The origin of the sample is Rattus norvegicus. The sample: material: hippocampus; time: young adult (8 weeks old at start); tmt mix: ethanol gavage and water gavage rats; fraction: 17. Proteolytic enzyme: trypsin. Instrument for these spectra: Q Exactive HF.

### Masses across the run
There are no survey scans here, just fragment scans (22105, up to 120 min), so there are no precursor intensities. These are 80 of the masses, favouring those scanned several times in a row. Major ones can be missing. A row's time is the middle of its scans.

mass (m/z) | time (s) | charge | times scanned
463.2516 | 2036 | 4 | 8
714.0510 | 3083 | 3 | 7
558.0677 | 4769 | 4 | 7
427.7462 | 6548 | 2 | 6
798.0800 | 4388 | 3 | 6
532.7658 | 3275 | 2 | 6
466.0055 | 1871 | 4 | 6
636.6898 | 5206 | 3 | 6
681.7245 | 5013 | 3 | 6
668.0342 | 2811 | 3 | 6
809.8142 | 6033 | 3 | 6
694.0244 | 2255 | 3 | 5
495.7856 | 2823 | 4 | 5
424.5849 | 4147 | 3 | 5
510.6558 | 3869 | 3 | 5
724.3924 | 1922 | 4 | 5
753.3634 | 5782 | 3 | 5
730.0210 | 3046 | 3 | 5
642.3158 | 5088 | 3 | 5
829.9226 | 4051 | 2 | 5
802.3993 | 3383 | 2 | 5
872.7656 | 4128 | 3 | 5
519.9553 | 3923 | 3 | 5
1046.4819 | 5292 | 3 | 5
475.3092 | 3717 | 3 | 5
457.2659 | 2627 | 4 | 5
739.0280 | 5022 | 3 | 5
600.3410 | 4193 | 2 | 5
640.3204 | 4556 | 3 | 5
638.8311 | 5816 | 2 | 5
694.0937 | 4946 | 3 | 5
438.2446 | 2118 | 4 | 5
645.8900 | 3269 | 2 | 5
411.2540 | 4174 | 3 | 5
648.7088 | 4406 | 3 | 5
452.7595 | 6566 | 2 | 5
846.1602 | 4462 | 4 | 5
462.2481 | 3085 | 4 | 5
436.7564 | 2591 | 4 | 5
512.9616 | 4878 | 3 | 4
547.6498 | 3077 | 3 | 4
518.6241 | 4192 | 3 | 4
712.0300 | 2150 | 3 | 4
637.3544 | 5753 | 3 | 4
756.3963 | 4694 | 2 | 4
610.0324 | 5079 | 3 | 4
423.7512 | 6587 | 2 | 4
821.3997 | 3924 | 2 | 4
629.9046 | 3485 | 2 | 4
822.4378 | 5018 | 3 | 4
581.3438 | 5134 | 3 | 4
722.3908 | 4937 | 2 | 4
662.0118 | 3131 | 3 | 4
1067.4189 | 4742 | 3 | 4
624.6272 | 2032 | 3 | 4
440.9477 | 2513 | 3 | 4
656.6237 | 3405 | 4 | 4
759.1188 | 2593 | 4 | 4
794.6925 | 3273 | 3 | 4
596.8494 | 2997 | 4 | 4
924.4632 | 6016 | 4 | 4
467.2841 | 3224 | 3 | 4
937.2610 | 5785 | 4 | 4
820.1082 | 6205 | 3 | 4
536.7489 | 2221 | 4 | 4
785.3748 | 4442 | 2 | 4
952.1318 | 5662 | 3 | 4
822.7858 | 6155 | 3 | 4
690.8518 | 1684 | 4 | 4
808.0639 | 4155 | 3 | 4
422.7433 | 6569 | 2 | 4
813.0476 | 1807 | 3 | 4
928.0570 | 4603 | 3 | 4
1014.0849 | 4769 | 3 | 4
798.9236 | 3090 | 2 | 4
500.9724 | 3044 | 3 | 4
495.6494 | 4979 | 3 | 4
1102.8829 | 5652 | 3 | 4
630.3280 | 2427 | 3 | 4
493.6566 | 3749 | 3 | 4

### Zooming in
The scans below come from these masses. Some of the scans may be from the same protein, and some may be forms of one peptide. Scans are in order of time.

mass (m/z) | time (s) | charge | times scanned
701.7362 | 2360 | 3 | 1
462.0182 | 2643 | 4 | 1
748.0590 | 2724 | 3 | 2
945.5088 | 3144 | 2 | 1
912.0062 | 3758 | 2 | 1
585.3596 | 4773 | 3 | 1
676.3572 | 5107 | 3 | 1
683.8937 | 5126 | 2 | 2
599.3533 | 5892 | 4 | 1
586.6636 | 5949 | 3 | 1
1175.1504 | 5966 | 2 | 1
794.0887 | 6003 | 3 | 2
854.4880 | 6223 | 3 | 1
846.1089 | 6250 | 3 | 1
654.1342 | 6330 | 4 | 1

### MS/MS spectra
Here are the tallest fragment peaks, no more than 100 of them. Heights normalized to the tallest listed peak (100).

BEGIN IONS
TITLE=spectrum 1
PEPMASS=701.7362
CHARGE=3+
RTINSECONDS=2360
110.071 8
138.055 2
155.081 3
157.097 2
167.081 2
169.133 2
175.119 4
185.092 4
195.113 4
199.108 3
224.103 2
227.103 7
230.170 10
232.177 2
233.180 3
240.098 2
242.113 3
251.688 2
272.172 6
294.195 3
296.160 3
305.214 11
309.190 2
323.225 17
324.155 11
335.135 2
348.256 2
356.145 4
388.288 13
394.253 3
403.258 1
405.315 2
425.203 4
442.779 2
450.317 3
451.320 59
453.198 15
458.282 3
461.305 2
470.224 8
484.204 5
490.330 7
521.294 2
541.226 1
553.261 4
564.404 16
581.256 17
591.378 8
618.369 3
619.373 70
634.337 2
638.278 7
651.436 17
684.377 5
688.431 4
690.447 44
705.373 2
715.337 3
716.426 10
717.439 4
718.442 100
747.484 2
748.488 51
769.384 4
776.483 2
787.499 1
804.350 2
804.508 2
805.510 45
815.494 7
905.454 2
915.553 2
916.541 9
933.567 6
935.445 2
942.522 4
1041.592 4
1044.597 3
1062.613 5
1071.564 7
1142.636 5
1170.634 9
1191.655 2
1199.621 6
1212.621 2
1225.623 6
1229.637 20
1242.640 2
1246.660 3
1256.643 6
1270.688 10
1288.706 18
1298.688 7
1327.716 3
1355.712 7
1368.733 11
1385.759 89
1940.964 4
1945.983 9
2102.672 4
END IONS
ID: K[+304.2071]GEVPPEEQGPSIK[+304.2071]
Chance of being right: 0.60
Not ruled out: [+304.2071]-KGEVPPEEQGPSIK[+304.2071], 0.35
From: Protein unc-13 homolog A (Unc13a, Q62768)
Peak assignments under the best match: 155.081 -> internal GP, 157.097 -> internal PS-CO, 167.081 -> internal PS-H2O, 185.092 -> internal PS, 195.113 -> internal PP, 199.108 -> internal PE-CO, 224.103 -> internal GPS-H2O, 227.103 -> internal PE, 242.113 -> internal GPS, 305.214 -> tag ion, 324.155 -> internal PPE, 356.145 -> internal PEE, 394.253 -> y5-H2O(2+), 403.258 -> y5(2+), 405.315 -> a1, 451.320 -> y1, 453.198 -> internal PPEE, 458.282 -> y6-H2O(2+), 484.204 -> internal PEEQ, 490.330 -> b2, 521.294 -> b7(2+), 541.226 -> internal PEEQG, 564.404 -> y2, 581.256 -> internal PPEEQ, 591.378 -> a3, 619.373 -> b3, 638.278 -> internal PPEEQG, 651.436 -> y3, 684.377 -> y10-H2O(2+), 690.447 -> a4, 718.442 -> b4, 748.488 -> y4, 787.499 -> y5-H2O, 805.510 -> y5, 815.494 -> b5, 915.553 -> y6-H2O, 916.541 -> y6-NH3, 933.567 -> y6, 1041.592 -> b7, 1044.597 -> y7-H2O, 1062.613 -> y7, 1142.636 -> a8, 1170.634 -> b8, 1191.655 -> y8, 1270.688 -> y9-H2O, 1288.706 -> y9, 1298.688 -> b9, 1327.716 -> a10, 1355.712 -> b10, 1368.733 -> y10-NH3, 1385.759 -> y10

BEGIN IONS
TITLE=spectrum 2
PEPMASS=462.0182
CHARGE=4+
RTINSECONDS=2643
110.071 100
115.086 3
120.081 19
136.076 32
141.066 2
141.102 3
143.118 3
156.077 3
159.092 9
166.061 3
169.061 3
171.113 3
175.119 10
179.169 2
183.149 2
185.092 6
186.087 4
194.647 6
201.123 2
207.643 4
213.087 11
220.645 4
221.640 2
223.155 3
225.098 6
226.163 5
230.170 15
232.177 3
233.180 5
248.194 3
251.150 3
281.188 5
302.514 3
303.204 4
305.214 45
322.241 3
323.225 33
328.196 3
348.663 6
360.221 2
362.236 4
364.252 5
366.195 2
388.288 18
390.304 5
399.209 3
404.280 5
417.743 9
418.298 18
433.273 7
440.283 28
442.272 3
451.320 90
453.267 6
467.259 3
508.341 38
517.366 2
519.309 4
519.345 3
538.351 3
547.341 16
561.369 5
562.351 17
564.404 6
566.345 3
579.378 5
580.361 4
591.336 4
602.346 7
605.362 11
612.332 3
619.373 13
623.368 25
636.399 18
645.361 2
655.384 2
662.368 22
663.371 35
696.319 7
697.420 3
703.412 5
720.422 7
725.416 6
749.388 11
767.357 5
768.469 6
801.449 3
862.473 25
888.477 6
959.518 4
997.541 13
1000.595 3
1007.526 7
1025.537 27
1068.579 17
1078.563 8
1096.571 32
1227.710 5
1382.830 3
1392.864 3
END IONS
ID: [+304.2071]-HSGYLYALGQK[+304.2071]
Chance of being right: 0.99
From: Calcium dependent secretion activator 2 (Cadps2, A0A8I6GDI0)
Peak assignments: 110.071 -> imm H, 136.076 -> imm Y, 221.640 -> b1(2+), 226.163 -> y1(2+), 305.214 -> tag ion, 366.195 -> b4-H2O(2+), 442.272 -> b1, 451.320 -> y1, 561.369 -> y2-H2O, 562.351 -> y2-NH3, 579.378 -> y2, 619.373 -> y3-NH3, 636.399 -> y3, 749.388 -> b4, 862.473 -> b5, 997.541 -> a6, 1007.526 -> b6-H2O, 1025.537 -> b6, 1068.579 -> a7, 1078.563 -> b7-H2O, 1096.571 -> b7

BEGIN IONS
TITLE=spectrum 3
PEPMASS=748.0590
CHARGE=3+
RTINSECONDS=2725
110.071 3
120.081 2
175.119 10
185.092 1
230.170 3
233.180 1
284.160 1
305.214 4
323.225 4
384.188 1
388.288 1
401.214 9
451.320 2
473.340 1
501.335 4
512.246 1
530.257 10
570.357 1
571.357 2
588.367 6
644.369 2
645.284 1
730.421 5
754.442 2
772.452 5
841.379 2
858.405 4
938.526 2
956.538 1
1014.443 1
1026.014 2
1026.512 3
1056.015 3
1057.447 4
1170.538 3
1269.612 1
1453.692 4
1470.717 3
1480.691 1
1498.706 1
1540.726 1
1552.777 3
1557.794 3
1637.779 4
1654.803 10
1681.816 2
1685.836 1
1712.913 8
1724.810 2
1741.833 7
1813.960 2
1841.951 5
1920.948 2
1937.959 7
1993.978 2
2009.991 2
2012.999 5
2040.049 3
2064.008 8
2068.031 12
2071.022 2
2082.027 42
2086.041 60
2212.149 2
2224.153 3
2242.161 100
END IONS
ID: [+304.2071]-PVSPSPSVLSEGRDEPER
Chance of being right: 0.99
From: Calcium dependent secretion activator 2 (Cadps2, A0A8I6GDI0)
Peak assignments: 175.119 -> y1, 284.160 -> internal VSP, 305.214 -> tag ion, 384.188 -> y3-NH3, 401.214 -> y3, 473.340 -> a2, 501.335 -> b2, 512.246 -> y4-H2O, 530.257 -> y4, 570.357 -> b3-H2O, 588.367 -> b3, 645.284 -> y5, 754.442 -> b5-H2O, 772.452 -> b5, 841.379 -> y7-NH3, 858.405 -> y7, 938.526 -> b7-H2O, 956.538 -> b7, 1026.014 -> b17-NH3(2+), 1026.512 -> b17-NH3(2+) 13C, 1057.447 -> y9-NH3, 1170.538 -> y10-NH3, 1269.612 -> y11-NH3, 1453.692 -> y13-NH3, 1470.717 -> y13, 1540.726 -> y14-NH3, 1637.779 -> y15-NH3, 1654.803 -> y15, 1712.913 -> b14, 1724.810 -> y16-NH3, 1741.833 -> y16, 1813.960 -> a15, 1841.951 -> b15, 2242.161 -> parent

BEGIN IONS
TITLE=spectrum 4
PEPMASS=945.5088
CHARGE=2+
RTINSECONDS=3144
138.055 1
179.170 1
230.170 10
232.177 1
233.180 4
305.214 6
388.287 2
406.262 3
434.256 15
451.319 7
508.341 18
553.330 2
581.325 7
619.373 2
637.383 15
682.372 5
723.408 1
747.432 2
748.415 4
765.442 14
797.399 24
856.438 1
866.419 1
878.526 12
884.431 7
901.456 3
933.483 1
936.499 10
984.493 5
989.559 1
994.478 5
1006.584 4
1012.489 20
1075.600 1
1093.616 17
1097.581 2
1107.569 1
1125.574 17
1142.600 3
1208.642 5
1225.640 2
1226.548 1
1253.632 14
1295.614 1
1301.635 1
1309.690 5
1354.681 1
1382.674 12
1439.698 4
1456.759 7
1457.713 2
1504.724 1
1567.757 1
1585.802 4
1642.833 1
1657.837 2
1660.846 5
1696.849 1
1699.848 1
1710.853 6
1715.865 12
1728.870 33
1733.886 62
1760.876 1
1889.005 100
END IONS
ID: [+304.2071]-EFTDSQLQEGK[+304.2071]
Chance of being right: 0.99
From: Transgelin (Tagln, P31232)
Peak assignments: 305.214 -> tag ion, 406.262 -> a1, 434.256 -> b1, 451.319 -> y1, 508.341 -> y2, 553.330 -> a2, 581.325 -> b2, 619.373 -> y3-H2O, 637.383 -> y3, 682.372 -> b3, 747.432 -> y4-H2O, 748.415 -> y4-NH3, 765.442 -> y4, 797.399 -> b4, 856.438 -> a5, 866.419 -> b5-H2O, 878.526 -> y5, 884.431 -> b5, 936.499 -> parent-H2O(2+), 984.493 -> a6, 989.559 -> y6-NH3, 994.478 -> b6-H2O, 1006.584 -> y6, 1012.489 -> b6, 1075.600 -> y7-H2O, 1093.616 -> y7, 1097.581 -> a7, 1107.569 -> b7-H2O, 1125.574 -> b7, 1208.642 -> y8, 1225.640 -> a8, 1253.632 -> b8, 1309.690 -> y9, 1354.681 -> a9, 1382.674 -> b9, 1439.698 -> b10, 1456.759 -> y10

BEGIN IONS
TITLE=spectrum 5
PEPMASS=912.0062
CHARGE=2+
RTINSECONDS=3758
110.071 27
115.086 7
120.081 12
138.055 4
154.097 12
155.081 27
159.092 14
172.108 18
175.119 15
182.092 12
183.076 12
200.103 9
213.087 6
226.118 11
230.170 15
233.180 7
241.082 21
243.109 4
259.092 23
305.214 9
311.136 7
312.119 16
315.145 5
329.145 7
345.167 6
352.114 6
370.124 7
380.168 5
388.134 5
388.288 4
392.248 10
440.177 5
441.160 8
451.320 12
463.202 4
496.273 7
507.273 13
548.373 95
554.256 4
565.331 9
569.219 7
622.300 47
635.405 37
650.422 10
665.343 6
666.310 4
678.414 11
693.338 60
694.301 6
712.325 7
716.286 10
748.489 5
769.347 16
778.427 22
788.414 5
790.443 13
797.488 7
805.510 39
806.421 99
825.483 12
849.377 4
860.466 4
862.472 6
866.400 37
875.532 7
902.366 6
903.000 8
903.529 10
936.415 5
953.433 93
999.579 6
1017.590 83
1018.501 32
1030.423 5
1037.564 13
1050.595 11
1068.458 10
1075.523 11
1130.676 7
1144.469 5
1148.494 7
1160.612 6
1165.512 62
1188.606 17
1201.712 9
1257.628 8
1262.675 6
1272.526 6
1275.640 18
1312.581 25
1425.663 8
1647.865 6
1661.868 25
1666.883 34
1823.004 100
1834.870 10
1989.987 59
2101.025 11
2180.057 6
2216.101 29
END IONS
ID: [+304.2071]-SDDALPDGLSPK[+304.2071]
Chance of being right: 0.99
From: Ring finger protein 214 (Rnf214, D4A3V4)
Peak assignments: 305.214 -> tag ion, 392.248 -> b1, 451.320 -> y1, 507.273 -> b2, 548.373 -> y2, 622.300 -> b3, 635.405 -> y3, 665.343 -> a4, 693.338 -> b4, 748.489 -> y4, 778.427 -> a5, 788.414 -> b5-H2O, 805.510 -> y5, 806.421 -> b5, 903.000 -> parent-H2O(2+), 999.579 -> y7-H2O, 1017.590 -> y7, 1018.501 -> b7, 1075.523 -> b8, 1130.676 -> y8, 1160.612 -> a9, 1188.606 -> b9, 1201.712 -> y9, 1257.628 -> b10-H2O, 1275.640 -> b10, 1823.004 -> parent

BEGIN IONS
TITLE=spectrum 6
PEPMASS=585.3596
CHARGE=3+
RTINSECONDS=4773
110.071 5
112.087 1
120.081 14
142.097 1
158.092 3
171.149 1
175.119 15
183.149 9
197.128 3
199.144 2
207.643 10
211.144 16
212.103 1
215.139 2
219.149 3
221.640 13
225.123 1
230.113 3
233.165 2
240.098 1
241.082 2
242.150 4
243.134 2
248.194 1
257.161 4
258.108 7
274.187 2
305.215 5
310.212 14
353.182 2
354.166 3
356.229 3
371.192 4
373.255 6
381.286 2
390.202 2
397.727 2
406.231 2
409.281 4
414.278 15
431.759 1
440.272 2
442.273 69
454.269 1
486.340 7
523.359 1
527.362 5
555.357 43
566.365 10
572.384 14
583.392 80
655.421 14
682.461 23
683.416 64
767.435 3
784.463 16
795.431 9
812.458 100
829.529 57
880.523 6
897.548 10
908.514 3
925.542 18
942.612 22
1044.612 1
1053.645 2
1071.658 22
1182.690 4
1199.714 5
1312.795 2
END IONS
ID: [+304.2071]-HLQEIFVPLVVR
Chance of being right: 0.99
From: Calcium dependent secretion activator 2 (Cadps2, A0A8I6GDI0)
Peak assignments: 110.071 -> imm H, 112.087 -> imm R-NH3, 120.081 -> imm F, 158.092 -> y1-NH3, 171.149 -> internal VV-CO, 175.119 -> y1, 183.149 -> internal PL-CO, 197.128 -> internal VP, 199.144 -> internal VV, 211.144 -> internal PL, 215.139 -> internal EI-CO, 221.640 -> b1(2+), 225.123 -> internal EI-H2O, 230.113 -> internal QE-CO, 240.098 -> internal QE-H2O, 242.150 -> internal LQ, 243.134 -> internal EI, 257.161 -> y2-NH3, 258.108 -> internal QE, 274.187 -> y2, 305.215 -> tag ion, 310.212 -> internal VPL, 353.182 -> internal LQE-H2O, 356.229 -> y3-NH3, 371.192 -> internal LQE, 373.255 -> y3, 390.202 -> internal EIF, 397.727 -> b4-H2O(2+), 409.281 -> internal VPLV, 414.278 -> a1, 442.273 -> b1, 454.269 -> b5-H2O(2+), 486.340 -> y4, 527.362 -> a2, 555.357 -> b2, 566.365 -> y5-NH3, 583.392 -> y5, 655.421 -> a3, 682.461 -> y6, 683.416 -> b3, 784.463 -> a4, 795.431 -> b4-NH3, 812.458 -> b4, 829.529 -> y7, 897.548 -> a5, 908.514 -> b5-NH3, 925.542 -> b5, 942.612 -> y8, 1053.645 -> y9-H2O, 1071.658 -> y9, 1182.690 -> y10-NH3, 1199.714 -> y10, 1312.795 -> y11

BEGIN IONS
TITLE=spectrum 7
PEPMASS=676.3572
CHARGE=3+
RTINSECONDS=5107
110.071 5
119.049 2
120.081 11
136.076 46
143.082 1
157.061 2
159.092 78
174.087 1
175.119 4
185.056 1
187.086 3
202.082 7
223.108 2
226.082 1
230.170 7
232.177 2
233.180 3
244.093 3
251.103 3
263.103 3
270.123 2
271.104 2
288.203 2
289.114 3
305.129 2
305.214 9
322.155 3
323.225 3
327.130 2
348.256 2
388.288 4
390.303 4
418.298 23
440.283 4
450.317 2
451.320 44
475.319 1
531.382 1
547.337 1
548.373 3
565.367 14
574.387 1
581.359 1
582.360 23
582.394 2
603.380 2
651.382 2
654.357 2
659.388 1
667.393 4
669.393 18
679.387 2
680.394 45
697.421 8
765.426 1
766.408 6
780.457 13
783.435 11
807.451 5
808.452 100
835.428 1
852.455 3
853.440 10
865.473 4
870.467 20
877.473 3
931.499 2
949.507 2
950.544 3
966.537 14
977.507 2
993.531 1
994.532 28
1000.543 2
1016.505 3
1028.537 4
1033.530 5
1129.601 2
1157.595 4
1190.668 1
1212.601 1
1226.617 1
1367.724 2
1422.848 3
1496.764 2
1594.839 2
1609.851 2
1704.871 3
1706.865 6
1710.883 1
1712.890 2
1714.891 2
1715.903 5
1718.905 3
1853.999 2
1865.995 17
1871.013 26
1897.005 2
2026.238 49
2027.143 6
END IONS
ID: [+304.2071]-LFDQWYSNSMK[+304.2071]
Chance of being right: 0.99
From: Calcium dependent secretion activator 2 (Cadps2, A0A8I6GDI0)
Peak assignments: 120.081 -> imm F, 136.076 -> imm Y, 159.092 -> imm W, 174.087 -> internal SN-CO, 202.082 -> internal SN, 223.108 -> internal YS-CO, 244.093 -> internal DQ, 251.103 -> internal YS, 263.103 -> internal FD, 271.104 -> internal SNS-H2O, 289.114 -> internal SNS, 305.214 -> tag ion, 390.303 -> a1, 418.298 -> b1, 451.320 -> y1, 565.367 -> b2, 582.360 -> y2, 651.382 -> y3-H2O, 669.393 -> y3, 680.394 -> b3, 765.426 -> y4-H2O, 766.408 -> y4-NH3, 780.457 -> a4, 783.435 -> y4, 808.452 -> b4, 852.455 -> y5-H2O, 853.440 -> y5-NH3, 870.467 -> y5, 966.537 -> a5, 977.507 -> b5-NH3, 994.532 -> b5, 1016.505 -> y6-NH3, 1033.530 -> y6, 1129.601 -> a6, 1157.595 -> b6, 1226.617 -> b7-H2O

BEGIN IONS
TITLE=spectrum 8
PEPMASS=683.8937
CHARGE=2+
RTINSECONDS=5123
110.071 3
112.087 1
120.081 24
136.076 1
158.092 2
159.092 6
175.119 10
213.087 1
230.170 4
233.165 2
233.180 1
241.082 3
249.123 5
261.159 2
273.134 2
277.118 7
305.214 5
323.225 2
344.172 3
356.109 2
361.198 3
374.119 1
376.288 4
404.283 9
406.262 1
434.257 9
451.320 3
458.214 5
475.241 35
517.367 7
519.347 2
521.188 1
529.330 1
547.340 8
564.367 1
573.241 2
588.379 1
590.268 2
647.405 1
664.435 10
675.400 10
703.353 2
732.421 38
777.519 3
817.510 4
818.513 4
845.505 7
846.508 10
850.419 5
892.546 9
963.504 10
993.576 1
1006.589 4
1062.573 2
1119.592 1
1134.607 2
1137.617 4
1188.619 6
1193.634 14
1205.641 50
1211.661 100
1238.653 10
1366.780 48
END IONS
ID: [+304.2071]-VLFIDNWR
Chance of being right: 0.99
From: Trimethyllysine dioxygenase, mitochondrial (Tmlhe, Q91ZW6)
Peak assignments: 112.087 -> imm R-NH3, 120.081 -> imm F, 158.092 -> y1-NH3, 159.092 -> imm W, 175.119 -> y1, 305.214 -> tag ion, 344.172 -> y2-NH3, 361.198 -> y2, 376.288 -> a1, 404.283 -> b1, 458.214 -> y3-NH3, 475.241 -> y3, 517.367 -> b2, 573.241 -> y4-NH3, 590.268 -> y4, 664.435 -> b3, 703.353 -> y5, 777.519 -> b4, 850.419 -> y6, 892.546 -> b5, 963.504 -> y7, 1006.589 -> b6, 1366.780 -> parent

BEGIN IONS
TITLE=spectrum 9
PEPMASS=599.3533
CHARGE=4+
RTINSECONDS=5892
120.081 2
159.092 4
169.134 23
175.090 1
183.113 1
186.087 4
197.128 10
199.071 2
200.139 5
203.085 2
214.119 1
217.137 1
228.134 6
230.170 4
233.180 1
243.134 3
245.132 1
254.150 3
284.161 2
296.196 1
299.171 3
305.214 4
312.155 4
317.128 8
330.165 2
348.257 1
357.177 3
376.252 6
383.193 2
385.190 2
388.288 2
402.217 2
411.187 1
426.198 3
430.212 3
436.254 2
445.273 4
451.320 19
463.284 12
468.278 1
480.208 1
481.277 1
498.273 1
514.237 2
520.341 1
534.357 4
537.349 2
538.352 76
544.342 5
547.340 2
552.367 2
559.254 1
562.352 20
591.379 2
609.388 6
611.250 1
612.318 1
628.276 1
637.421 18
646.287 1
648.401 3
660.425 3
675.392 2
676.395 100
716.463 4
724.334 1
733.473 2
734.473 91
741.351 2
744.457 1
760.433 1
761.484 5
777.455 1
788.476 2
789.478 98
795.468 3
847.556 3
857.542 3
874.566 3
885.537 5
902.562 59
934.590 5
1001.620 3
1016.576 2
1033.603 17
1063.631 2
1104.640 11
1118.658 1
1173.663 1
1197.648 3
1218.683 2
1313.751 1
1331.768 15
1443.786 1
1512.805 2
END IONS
ID: [+304.2071]-ASVNLLMANLESLPVSK[+304.2071]
Chance of being right: 0.99
From: Calcium dependent secretion activator 2 (Cadps2, A0A8I6GDI0)
Peak assignments: 169.134 -> internal PV-CO, 175.090 -> internal MA-CO, 186.087 -> internal AN, 197.128 -> internal PV, 200.139 -> internal NL-CO, 203.085 -> internal MA, 214.119 -> internal VN, 217.137 -> internal LM-CO, 228.134 -> internal NL, 243.134 -> internal LE, 245.132 -> internal LM, 284.161 -> internal PVS, 299.171 -> internal ANL, 305.214 -> tag ion, 312.155 -> internal LES-H2O, 317.128 -> internal MAN, 330.165 -> internal LES, 348.257 -> a1, 357.177 -> internal NLE, 376.252 -> b1, 430.212 -> internal LMAN, 445.273 -> b2-H2O, 451.320 -> y1, 463.284 -> b2, 520.341 -> y2-H2O, 534.357 -> a3, 538.352 -> y2, 544.342 -> b3-H2O, 562.352 -> b3, 637.421 -> y3, 648.401 -> a4, 676.395 -> b4, 716.463 -> y4-H2O, 734.473 -> y4, 761.484 -> a5, 789.478 -> b5, 847.556 -> y5, 874.566 -> a6, 885.537 -> b6-NH3, 902.562 -> b6, 934.590 -> y6, 1016.576 -> b7-NH3, 1033.603 -> b7, 1063.631 -> y7, 1104.640 -> b8, 1218.683 -> b9, 1313.751 -> b10-H2O, 1331.768 -> b10, 1443.786 -> b11-NH3

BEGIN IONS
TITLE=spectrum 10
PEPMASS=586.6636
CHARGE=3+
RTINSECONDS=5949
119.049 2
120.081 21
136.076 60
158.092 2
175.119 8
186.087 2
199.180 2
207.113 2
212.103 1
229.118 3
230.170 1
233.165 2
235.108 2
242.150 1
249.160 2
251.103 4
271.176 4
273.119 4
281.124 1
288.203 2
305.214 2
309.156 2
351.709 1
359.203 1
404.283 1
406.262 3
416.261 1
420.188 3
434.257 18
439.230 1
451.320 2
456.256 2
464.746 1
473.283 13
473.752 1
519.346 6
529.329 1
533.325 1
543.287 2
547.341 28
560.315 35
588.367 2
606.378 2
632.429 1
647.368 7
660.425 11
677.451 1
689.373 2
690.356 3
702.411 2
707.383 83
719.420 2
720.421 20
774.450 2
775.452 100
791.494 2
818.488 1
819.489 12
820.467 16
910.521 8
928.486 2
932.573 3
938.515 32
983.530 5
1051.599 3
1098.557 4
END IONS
ID: [+304.2071]-EILDYIFSGQIR
Chance of being right: 0.99
From: Gigaxonin (Gan, A6IZH1)
Peak assignments: 120.081 -> imm F, 136.076 -> imm Y, 158.092 -> y1-NH3, 175.119 -> y1, 186.087 -> internal GQ, 207.113 -> internal FS-CO, 229.118 -> internal LD, 235.108 -> internal FS, 242.150 -> internal QI, 271.176 -> y2-NH3, 273.119 -> internal SGQ, 288.203 -> y2, 305.214 -> tag ion, 406.262 -> a1, 416.261 -> y3, 420.188 -> internal FSGQ, 434.257 -> b1, 456.256 -> y4-NH3, 473.283 -> y4, 519.346 -> a2, 529.329 -> b2-H2O, 543.287 -> y5-NH3, 547.341 -> b2, 560.315 -> y5, 632.429 -> a3, 660.425 -> b3, 689.373 -> y6-H2O, 690.356 -> y6-NH3, 707.383 -> y6, 775.452 -> b4, 820.467 -> y7, 910.521 -> a5, 938.515 -> b5, 983.530 -> y8, 1051.599 -> b6, 1098.557 -> y9

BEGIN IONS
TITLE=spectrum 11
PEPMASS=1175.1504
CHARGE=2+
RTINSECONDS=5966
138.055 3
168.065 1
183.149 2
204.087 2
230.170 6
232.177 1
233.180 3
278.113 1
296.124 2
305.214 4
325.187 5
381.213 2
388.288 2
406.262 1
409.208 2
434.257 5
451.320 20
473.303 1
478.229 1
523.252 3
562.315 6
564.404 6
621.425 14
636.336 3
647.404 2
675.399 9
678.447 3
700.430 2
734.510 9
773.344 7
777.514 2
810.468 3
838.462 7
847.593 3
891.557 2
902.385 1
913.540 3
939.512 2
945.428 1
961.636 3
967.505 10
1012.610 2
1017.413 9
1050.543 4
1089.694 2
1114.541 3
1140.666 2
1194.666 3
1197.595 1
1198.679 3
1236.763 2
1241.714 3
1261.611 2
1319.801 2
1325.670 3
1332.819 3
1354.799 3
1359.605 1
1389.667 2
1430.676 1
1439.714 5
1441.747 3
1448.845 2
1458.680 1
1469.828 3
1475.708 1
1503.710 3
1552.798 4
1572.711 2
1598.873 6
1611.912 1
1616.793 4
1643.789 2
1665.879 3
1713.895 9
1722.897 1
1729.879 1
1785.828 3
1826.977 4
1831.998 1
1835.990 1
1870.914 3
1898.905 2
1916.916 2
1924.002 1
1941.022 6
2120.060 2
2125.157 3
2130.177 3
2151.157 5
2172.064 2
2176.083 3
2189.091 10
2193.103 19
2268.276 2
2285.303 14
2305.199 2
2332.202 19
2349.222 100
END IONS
ID: [+304.2071]-EQLYEMFQQ[+0.9840]ILGIK[+304.2071]
Chance of being right: 0.45
Not ruled out: [+304.2071]-EQLYEMFQ[+0.9840]QILGIK[+304.2071], 0.40
From: Calcium dependent secretion activator 2 (Cadps2, A0A8I6GDI0)
Peak assignments under the best match: 305.214 -> tag ion, 406.262 -> a1, 434.257 -> b1, 451.320 -> y1, 562.315 -> b2, 564.404 -> y2, 621.425 -> y3, 647.404 -> a3, 675.399 -> b3, 734.510 -> y4, 810.468 -> a4, 838.462 -> b4, 847.593 -> y5, 939.512 -> a5, 967.505 -> b5

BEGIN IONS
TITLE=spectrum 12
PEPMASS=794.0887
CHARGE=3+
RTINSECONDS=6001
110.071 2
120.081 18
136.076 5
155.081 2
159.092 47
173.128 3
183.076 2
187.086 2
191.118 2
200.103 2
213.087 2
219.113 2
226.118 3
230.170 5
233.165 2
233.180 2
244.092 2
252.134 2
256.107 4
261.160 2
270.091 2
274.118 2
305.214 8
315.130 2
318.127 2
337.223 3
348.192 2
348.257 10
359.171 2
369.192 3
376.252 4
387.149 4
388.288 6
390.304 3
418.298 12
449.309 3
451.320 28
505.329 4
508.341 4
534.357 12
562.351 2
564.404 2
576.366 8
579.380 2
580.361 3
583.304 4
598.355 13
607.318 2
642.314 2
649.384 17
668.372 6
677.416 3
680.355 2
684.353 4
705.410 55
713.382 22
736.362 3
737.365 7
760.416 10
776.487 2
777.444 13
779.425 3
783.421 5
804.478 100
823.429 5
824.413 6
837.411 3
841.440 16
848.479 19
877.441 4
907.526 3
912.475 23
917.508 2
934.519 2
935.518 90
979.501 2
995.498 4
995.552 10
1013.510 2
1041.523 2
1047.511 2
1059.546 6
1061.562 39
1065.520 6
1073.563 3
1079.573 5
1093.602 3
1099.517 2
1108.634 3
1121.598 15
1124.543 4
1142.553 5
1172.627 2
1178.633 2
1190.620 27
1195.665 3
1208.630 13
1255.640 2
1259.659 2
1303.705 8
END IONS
ID: [+304.2071]-ISAEVMWSLFAQDM[+15.9949]K[+304.2071]
Chance of being right: 0.99
From: Protein unc-13 homolog A (Unc13a, Q62768)
Peak assignments: 120.081 -> imm F, 159.092 -> imm W, 191.118 -> internal FA-CO, 200.103 -> internal AQ, 219.113 -> internal FA, 233.165 -> internal LF-CO, 244.092 -> internal QD, 256.107 -> internal WS-H2O, 261.160 -> internal LF, 274.118 -> internal WS, 305.214 -> tag ion, 315.130 -> internal AQD, 318.127 -> internal MW, 348.192 -> y3-H2O(2+), 390.304 -> a1, 418.298 -> b1, 451.320 -> y1, 505.329 -> b2, 534.357 -> y2-CH4SO, 576.366 -> b3, 598.355 -> y2, 649.384 -> y3-CH4SO, 677.416 -> a4, 705.410 -> b4, 713.382 -> y3, 776.487 -> a5, 777.444 -> y4-CH4SO, 804.478 -> b5, 823.429 -> y4-H2O, 824.413 -> y4-NH3, 841.440 -> y4, 848.479 -> y5-CH4SO, 907.526 -> a6, 912.475 -> y5, 917.508 -> b6-H2O, 935.518 -> b6, 995.552 -> y6-CH4SO, 1059.546 -> y6, 1093.602 -> a7, 1108.634 -> y7-CH4SO, 1121.598 -> b7, 1172.627 -> y7, 1190.620 -> b8-H2O, 1195.665 -> y8-CH4SO, 1208.630 -> b8, 1259.659 -> y8, 1303.705 -> b9-H2O

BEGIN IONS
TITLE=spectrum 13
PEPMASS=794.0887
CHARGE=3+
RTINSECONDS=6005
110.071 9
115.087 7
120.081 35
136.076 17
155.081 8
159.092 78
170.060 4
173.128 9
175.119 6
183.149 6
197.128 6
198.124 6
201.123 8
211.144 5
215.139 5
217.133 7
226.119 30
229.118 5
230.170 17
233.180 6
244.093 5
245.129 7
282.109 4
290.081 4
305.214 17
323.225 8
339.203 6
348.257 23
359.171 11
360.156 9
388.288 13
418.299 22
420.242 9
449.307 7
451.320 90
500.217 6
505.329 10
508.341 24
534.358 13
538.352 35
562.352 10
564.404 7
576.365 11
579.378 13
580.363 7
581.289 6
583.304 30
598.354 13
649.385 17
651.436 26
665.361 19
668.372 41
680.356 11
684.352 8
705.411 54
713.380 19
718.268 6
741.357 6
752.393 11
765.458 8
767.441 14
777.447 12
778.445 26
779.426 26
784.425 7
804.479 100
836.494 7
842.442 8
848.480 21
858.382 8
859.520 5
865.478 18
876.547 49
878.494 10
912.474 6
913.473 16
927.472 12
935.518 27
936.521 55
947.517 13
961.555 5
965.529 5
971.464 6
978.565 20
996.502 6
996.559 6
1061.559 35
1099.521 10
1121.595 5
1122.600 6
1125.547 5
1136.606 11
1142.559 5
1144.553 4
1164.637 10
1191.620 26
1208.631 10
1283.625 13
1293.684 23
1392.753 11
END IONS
The same precursor as scan 12 and at about the same time. Recurring here: that scan's b5, b6, b7, b8, y1, y2, y3 and y5.
ID: [+304.2071]-ISAEVMWSLFAQDM[+15.9949]K[+304.2071]
Chance of being right: 0.99
From: Protein unc-13 homolog A (Unc13a, Q62768)
Peak assignments: 120.081 -> imm F, 159.092 -> imm W, 305.214 -> tag ion, 360.156 -> internal EVM, 418.299 -> b1, 451.320 -> y1, 505.329 -> b2, 534.358 -> y2-CH4SO, 576.365 -> b3, 598.354 -> y2, 649.385 -> y3-CH4SO, 705.411 -> b4, 713.380 -> y3, 804.479 -> b5, 848.480 -> y5-CH4SO, 912.474 -> y5, 935.518 -> b6, 1121.595 -> b7, 1122.600 -> b7 13C, 1208.631 -> b8
Further peaks fit a co-eluting peptide: [+304.2071]-DYPVVSIEDPFDQDDWDAWQK[+304.2071], charge 4, m/z 794.89; its peaks: 579.378 -> y2, 583.304 -> b2, 680.356 -> b3, 765.458 -> y3, 779.426 -> b4, 836.494 -> y4, 878.494 -> b5, 965.529 -> b6

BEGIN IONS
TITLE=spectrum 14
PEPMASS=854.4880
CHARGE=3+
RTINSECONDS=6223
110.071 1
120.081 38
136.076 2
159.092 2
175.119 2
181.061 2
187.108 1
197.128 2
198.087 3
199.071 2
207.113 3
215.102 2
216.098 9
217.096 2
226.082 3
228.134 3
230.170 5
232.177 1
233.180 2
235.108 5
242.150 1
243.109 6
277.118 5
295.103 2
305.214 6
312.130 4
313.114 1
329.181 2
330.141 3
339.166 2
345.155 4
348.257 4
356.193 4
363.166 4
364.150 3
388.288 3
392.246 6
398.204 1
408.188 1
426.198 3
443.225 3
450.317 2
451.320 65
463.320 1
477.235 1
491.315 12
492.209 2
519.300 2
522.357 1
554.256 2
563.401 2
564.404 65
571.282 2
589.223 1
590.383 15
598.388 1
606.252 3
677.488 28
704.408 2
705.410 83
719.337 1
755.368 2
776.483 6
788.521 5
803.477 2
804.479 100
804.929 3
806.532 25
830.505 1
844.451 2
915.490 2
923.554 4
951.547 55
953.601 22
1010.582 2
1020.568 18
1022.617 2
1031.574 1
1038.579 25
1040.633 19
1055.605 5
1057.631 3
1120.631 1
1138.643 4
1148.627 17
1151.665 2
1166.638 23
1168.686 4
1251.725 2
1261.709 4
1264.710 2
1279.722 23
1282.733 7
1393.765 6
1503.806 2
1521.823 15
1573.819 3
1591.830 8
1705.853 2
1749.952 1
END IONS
ID: [+304.2071]-SVVDVFSQLNQSFEIIK[+304.2071]
Chance of being right: 0.99
From: Protein unc-13 homolog A (Unc13a, Q62768)
Peak assignments: 120.081 -> imm F, 187.108 -> internal VD-CO, 198.087 -> internal SQ-H2O, 207.113 -> internal FS-CO, 215.102 -> internal VD, 216.098 -> internal SQ, 217.096 -> internal FS-H2O, 228.134 -> internal LN, 235.108 -> internal FS, 242.150 -> internal QL, 243.109 -> internal NQ, 277.118 -> internal FE, 305.214 -> tag ion, 312.130 -> internal NQS-H2O, 329.181 -> internal SQL, 330.141 -> internal NQS, 345.155 -> internal FSQ-H2O, 356.193 -> internal QLN, 363.166 -> internal FSQ, 364.150 -> internal SFE, 392.246 -> b1, 443.225 -> internal SQLN, 451.320 -> y1, 463.320 -> a2, 477.235 -> internal SFEI, 491.315 -> b2, 492.209 -> internal QSFE, 564.404 -> y2, 590.383 -> b3, 677.488 -> y3, 705.410 -> b4, 776.483 -> a5, 788.521 -> y4-H2O, 804.479 -> b5, 806.532 -> y4, 923.554 -> a6, 951.547 -> b6, 953.601 -> y5, 1010.582 -> a7, 1020.568 -> b7-H2O, 1022.617 -> y6-H2O, 1038.579 -> b7, 1040.633 -> y6, 1138.643 -> a8, 1148.627 -> b8-H2O, 1151.665 -> y7-NH3, 1166.638 -> b8, 1168.686 -> y7, 1251.725 -> a9, 1261.709 -> b9-H2O, 1279.722 -> b9, 1282.733 -> y8, 1393.765 -> b10, 1503.806 -> b11-H2O, 1521.823 -> b11, 1591.830 -> b12-NH3

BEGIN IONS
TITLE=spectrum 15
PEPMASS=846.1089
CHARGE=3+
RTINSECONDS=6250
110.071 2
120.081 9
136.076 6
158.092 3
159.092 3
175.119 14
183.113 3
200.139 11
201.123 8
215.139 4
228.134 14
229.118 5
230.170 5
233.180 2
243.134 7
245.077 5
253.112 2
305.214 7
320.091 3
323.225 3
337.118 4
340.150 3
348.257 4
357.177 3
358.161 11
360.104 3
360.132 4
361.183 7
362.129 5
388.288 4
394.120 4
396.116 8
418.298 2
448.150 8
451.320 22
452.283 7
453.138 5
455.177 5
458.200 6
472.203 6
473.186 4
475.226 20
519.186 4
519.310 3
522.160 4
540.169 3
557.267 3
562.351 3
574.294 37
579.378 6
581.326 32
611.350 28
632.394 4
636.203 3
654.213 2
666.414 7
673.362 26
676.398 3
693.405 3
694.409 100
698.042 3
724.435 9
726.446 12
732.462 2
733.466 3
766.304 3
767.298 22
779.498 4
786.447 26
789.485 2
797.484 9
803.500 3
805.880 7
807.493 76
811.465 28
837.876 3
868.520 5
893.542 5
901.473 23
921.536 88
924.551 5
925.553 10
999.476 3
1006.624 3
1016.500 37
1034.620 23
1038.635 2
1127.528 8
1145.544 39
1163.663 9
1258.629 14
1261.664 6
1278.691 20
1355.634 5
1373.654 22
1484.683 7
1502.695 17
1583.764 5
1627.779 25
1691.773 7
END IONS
ID: [+304.2071]-FELINIEDLEDDLVVNGER
Chance of being right: 0.99
From: Ribosome quality control complex subunit TCF25 (Tcf25, A0A8I6ASZ5)
Peak assignments: 120.081 -> imm F, 158.092 -> y1-NH3, 175.119 -> y1, 200.139 -> internal IN-CO, 201.123 -> internal DL-CO, 215.139 -> internal EL-CO, 228.134 -> internal IN, 229.118 -> internal DL, 243.134 -> internal EL, 245.077 -> internal ED, 305.214 -> tag ion, 340.150 -> internal IED-H2O, 357.177 -> internal NIE, 358.161 -> internal IED, 360.104 -> internal EDD, 361.183 -> y3, 452.283 -> b1, 458.200 -> y4-NH3, 472.203 -> internal NIED, 473.186 -> internal DLED, 475.226 -> y4, 557.267 -> y5-NH3, 574.294 -> y5, 581.326 -> b2, 666.414 -> a3, 673.362 -> y6, 676.398 -> b3-H2O, 694.409 -> b3, 779.498 -> a4, 786.447 -> y7, 789.485 -> b4-H2O, 807.493 -> b4, 893.542 -> a5, 901.473 -> y8, 921.536 -> b5, 999.476 -> y9-NH3, 1006.624 -> a6, 1016.500 -> y9, 1034.620 -> b6, 1127.528 -> y10-H2O, 1145.544 -> y10, 1163.663 -> b7, 1258.629 -> y11, 1261.664 -> b8-NH3, 1278.691 -> b8, 1355.634 -> y12-H2O, 1373.654 -> y12, 1484.683 -> y13-H2O, 1502.695 -> y13

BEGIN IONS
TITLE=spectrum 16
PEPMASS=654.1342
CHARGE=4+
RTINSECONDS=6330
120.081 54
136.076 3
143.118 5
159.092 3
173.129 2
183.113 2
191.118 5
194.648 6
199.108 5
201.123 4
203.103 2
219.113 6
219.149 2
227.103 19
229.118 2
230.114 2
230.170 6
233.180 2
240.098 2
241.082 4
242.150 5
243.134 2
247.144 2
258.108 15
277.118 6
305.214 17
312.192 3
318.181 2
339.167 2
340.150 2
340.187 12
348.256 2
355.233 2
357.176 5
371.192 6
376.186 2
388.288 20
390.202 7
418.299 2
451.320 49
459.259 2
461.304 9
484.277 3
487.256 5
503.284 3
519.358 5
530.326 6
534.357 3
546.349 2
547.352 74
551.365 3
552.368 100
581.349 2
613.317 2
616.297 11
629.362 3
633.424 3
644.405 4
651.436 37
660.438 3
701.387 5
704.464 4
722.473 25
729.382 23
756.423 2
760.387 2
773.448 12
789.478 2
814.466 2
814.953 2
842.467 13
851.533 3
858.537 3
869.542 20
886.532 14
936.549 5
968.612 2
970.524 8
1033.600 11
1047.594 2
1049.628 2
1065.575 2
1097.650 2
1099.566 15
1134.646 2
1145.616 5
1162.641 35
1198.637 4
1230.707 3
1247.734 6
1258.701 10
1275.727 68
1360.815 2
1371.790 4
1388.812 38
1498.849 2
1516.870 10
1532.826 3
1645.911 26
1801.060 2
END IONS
ID: NK[+304.2071]PEIFELIQEVFAVTK[+304.2071]
Chance of being right: 0.99
From: Protein unc-13 homolog A (Unc13a, Q62768)
Peak assignments: 120.081 -> imm F, 173.129 -> internal VT-CO, 183.113 -> internal VT-H2O, 191.118 -> internal FA-CO, 199.108 -> internal PE-CO, 201.123 -> internal VT, 219.113 -> internal FA, 219.149 -> internal VF-CO, 227.103 -> internal PE, 229.118 -> internal EV, 230.114 -> internal QE-CO, 240.098 -> internal QE-H2O, 242.150 -> internal IQ, 243.134 -> internal EI, 247.144 -> internal VF, 258.108 -> internal QE, 277.118 -> internal FE, 305.214 -> tag ion, 318.181 -> internal VFA, 339.167 -> internal QEV-H2O, 340.187 -> internal PEI, 355.233 -> internal LIQ, 357.176 -> internal QEV, 371.192 -> internal IQE, 376.186 -> internal EVF, 390.202 -> internal EIF, 451.320 -> y1, 484.277 -> internal ELIQ, 487.256 -> internal PEIF, 503.284 -> internal IFEL, 519.358 -> a2, 530.326 -> b2-NH3, 534.357 -> y2-H2O, 547.352 -> b2, 552.368 -> y2, 616.297 -> internal PEIFE, 629.362 -> b8-H2O(2+), 633.424 -> y3-H2O, 644.405 -> b3, 651.436 -> y3, 704.464 -> y4-H2O, 722.473 -> y4, 729.382 -> internal PEIFEL, 756.423 -> b4-NH3, 773.448 -> b4, 814.953 -> b11-NH3(2+), 851.533 -> y5-H2O, 858.537 -> a5, 869.542 -> y5, 886.532 -> b5, 968.612 -> y6, 1033.600 -> b6, 1097.650 -> y7, 1134.646 -> a7, 1145.616 -> b7-NH3, 1162.641 -> b7, 1247.734 -> a8, 1258.701 -> b8-NH3, 1275.727 -> b8, 1360.815 -> a9, 1371.790 -> b9-NH3, 1388.812 -> b9, 1498.849 -> b10-H2O, 1516.870 -> b10, 1645.911 -> b11

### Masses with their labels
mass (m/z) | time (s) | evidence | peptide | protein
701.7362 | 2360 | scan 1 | K[+304.2071]GEVPPEEQGPSIK[+304.2071] (site uncertain) | Unc13a
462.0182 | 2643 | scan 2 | [+304.2071]-HSGYLYALGQK[+304.2071] | Cadps2
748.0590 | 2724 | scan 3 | [+304.2071]-PVSPSPSVLSEGRDEPER | Cadps2
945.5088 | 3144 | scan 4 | [+304.2071]-EFTDSQLQEGK[+304.2071] | Tagln
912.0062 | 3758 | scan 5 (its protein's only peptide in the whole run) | [+304.2071]-SDDALPDGLSPK[+304.2071] | Rnf214 (rests on one peptide)
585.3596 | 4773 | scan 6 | [+304.2071]-HLQEIFVPLVVR | Cadps2
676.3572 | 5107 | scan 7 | [+304.2071]-LFDQWYSNSMK[+304.2071] | Cadps2
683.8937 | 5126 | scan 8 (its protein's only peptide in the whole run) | [+304.2071]-VLFIDNWR | Tmlhe (rests on one peptide)
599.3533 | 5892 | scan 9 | [+304.2071]-ASVNLLMANLESLPVSK[+304.2071] | Cadps2
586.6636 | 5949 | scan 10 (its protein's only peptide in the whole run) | [+304.2071]-EILDYIFSGQIR | Gan (rests on one peptide)
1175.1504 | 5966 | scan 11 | [+304.2071]-EQLYEMFQQ[+0.9840]ILGIK[+304.2071] (uncertain) | Cadps2
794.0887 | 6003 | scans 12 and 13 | [+304.2071]-ISAEVMWSLFAQDM[+15.9949]K[+304.2071] | Unc13a
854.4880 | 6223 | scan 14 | [+304.2071]-SVVDVFSQLNQSFEIIK[+304.2071] | Unc13a
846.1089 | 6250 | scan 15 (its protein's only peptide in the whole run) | [+304.2071]-FELINIEDLEDDLVVNGER | Tcf25 (rests on one peptide)
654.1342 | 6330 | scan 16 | NK[+304.2071]PEIFELIQEVFAVTK[+304.2071] | Unc13a

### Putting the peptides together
- Scans 1, 12, 13, 14 and 16: 4 peptides of Protein unc-13 homolog A (Unc13a, Q62768). These scans cover residues 650-666, 1043-1056, 1095-1109 and 1201-1217 of its 1735 residues.
- Scans 2, 3, 6, 7, 9 and 11: 6 peptides of Calcium dependent secretion activator 2 (Cadps2, A0A8I6GDI0). These scans cover residues 59-76, 240-253, 314-330, 494-504, 937-948 and 1213-1223 of its 1307 residues.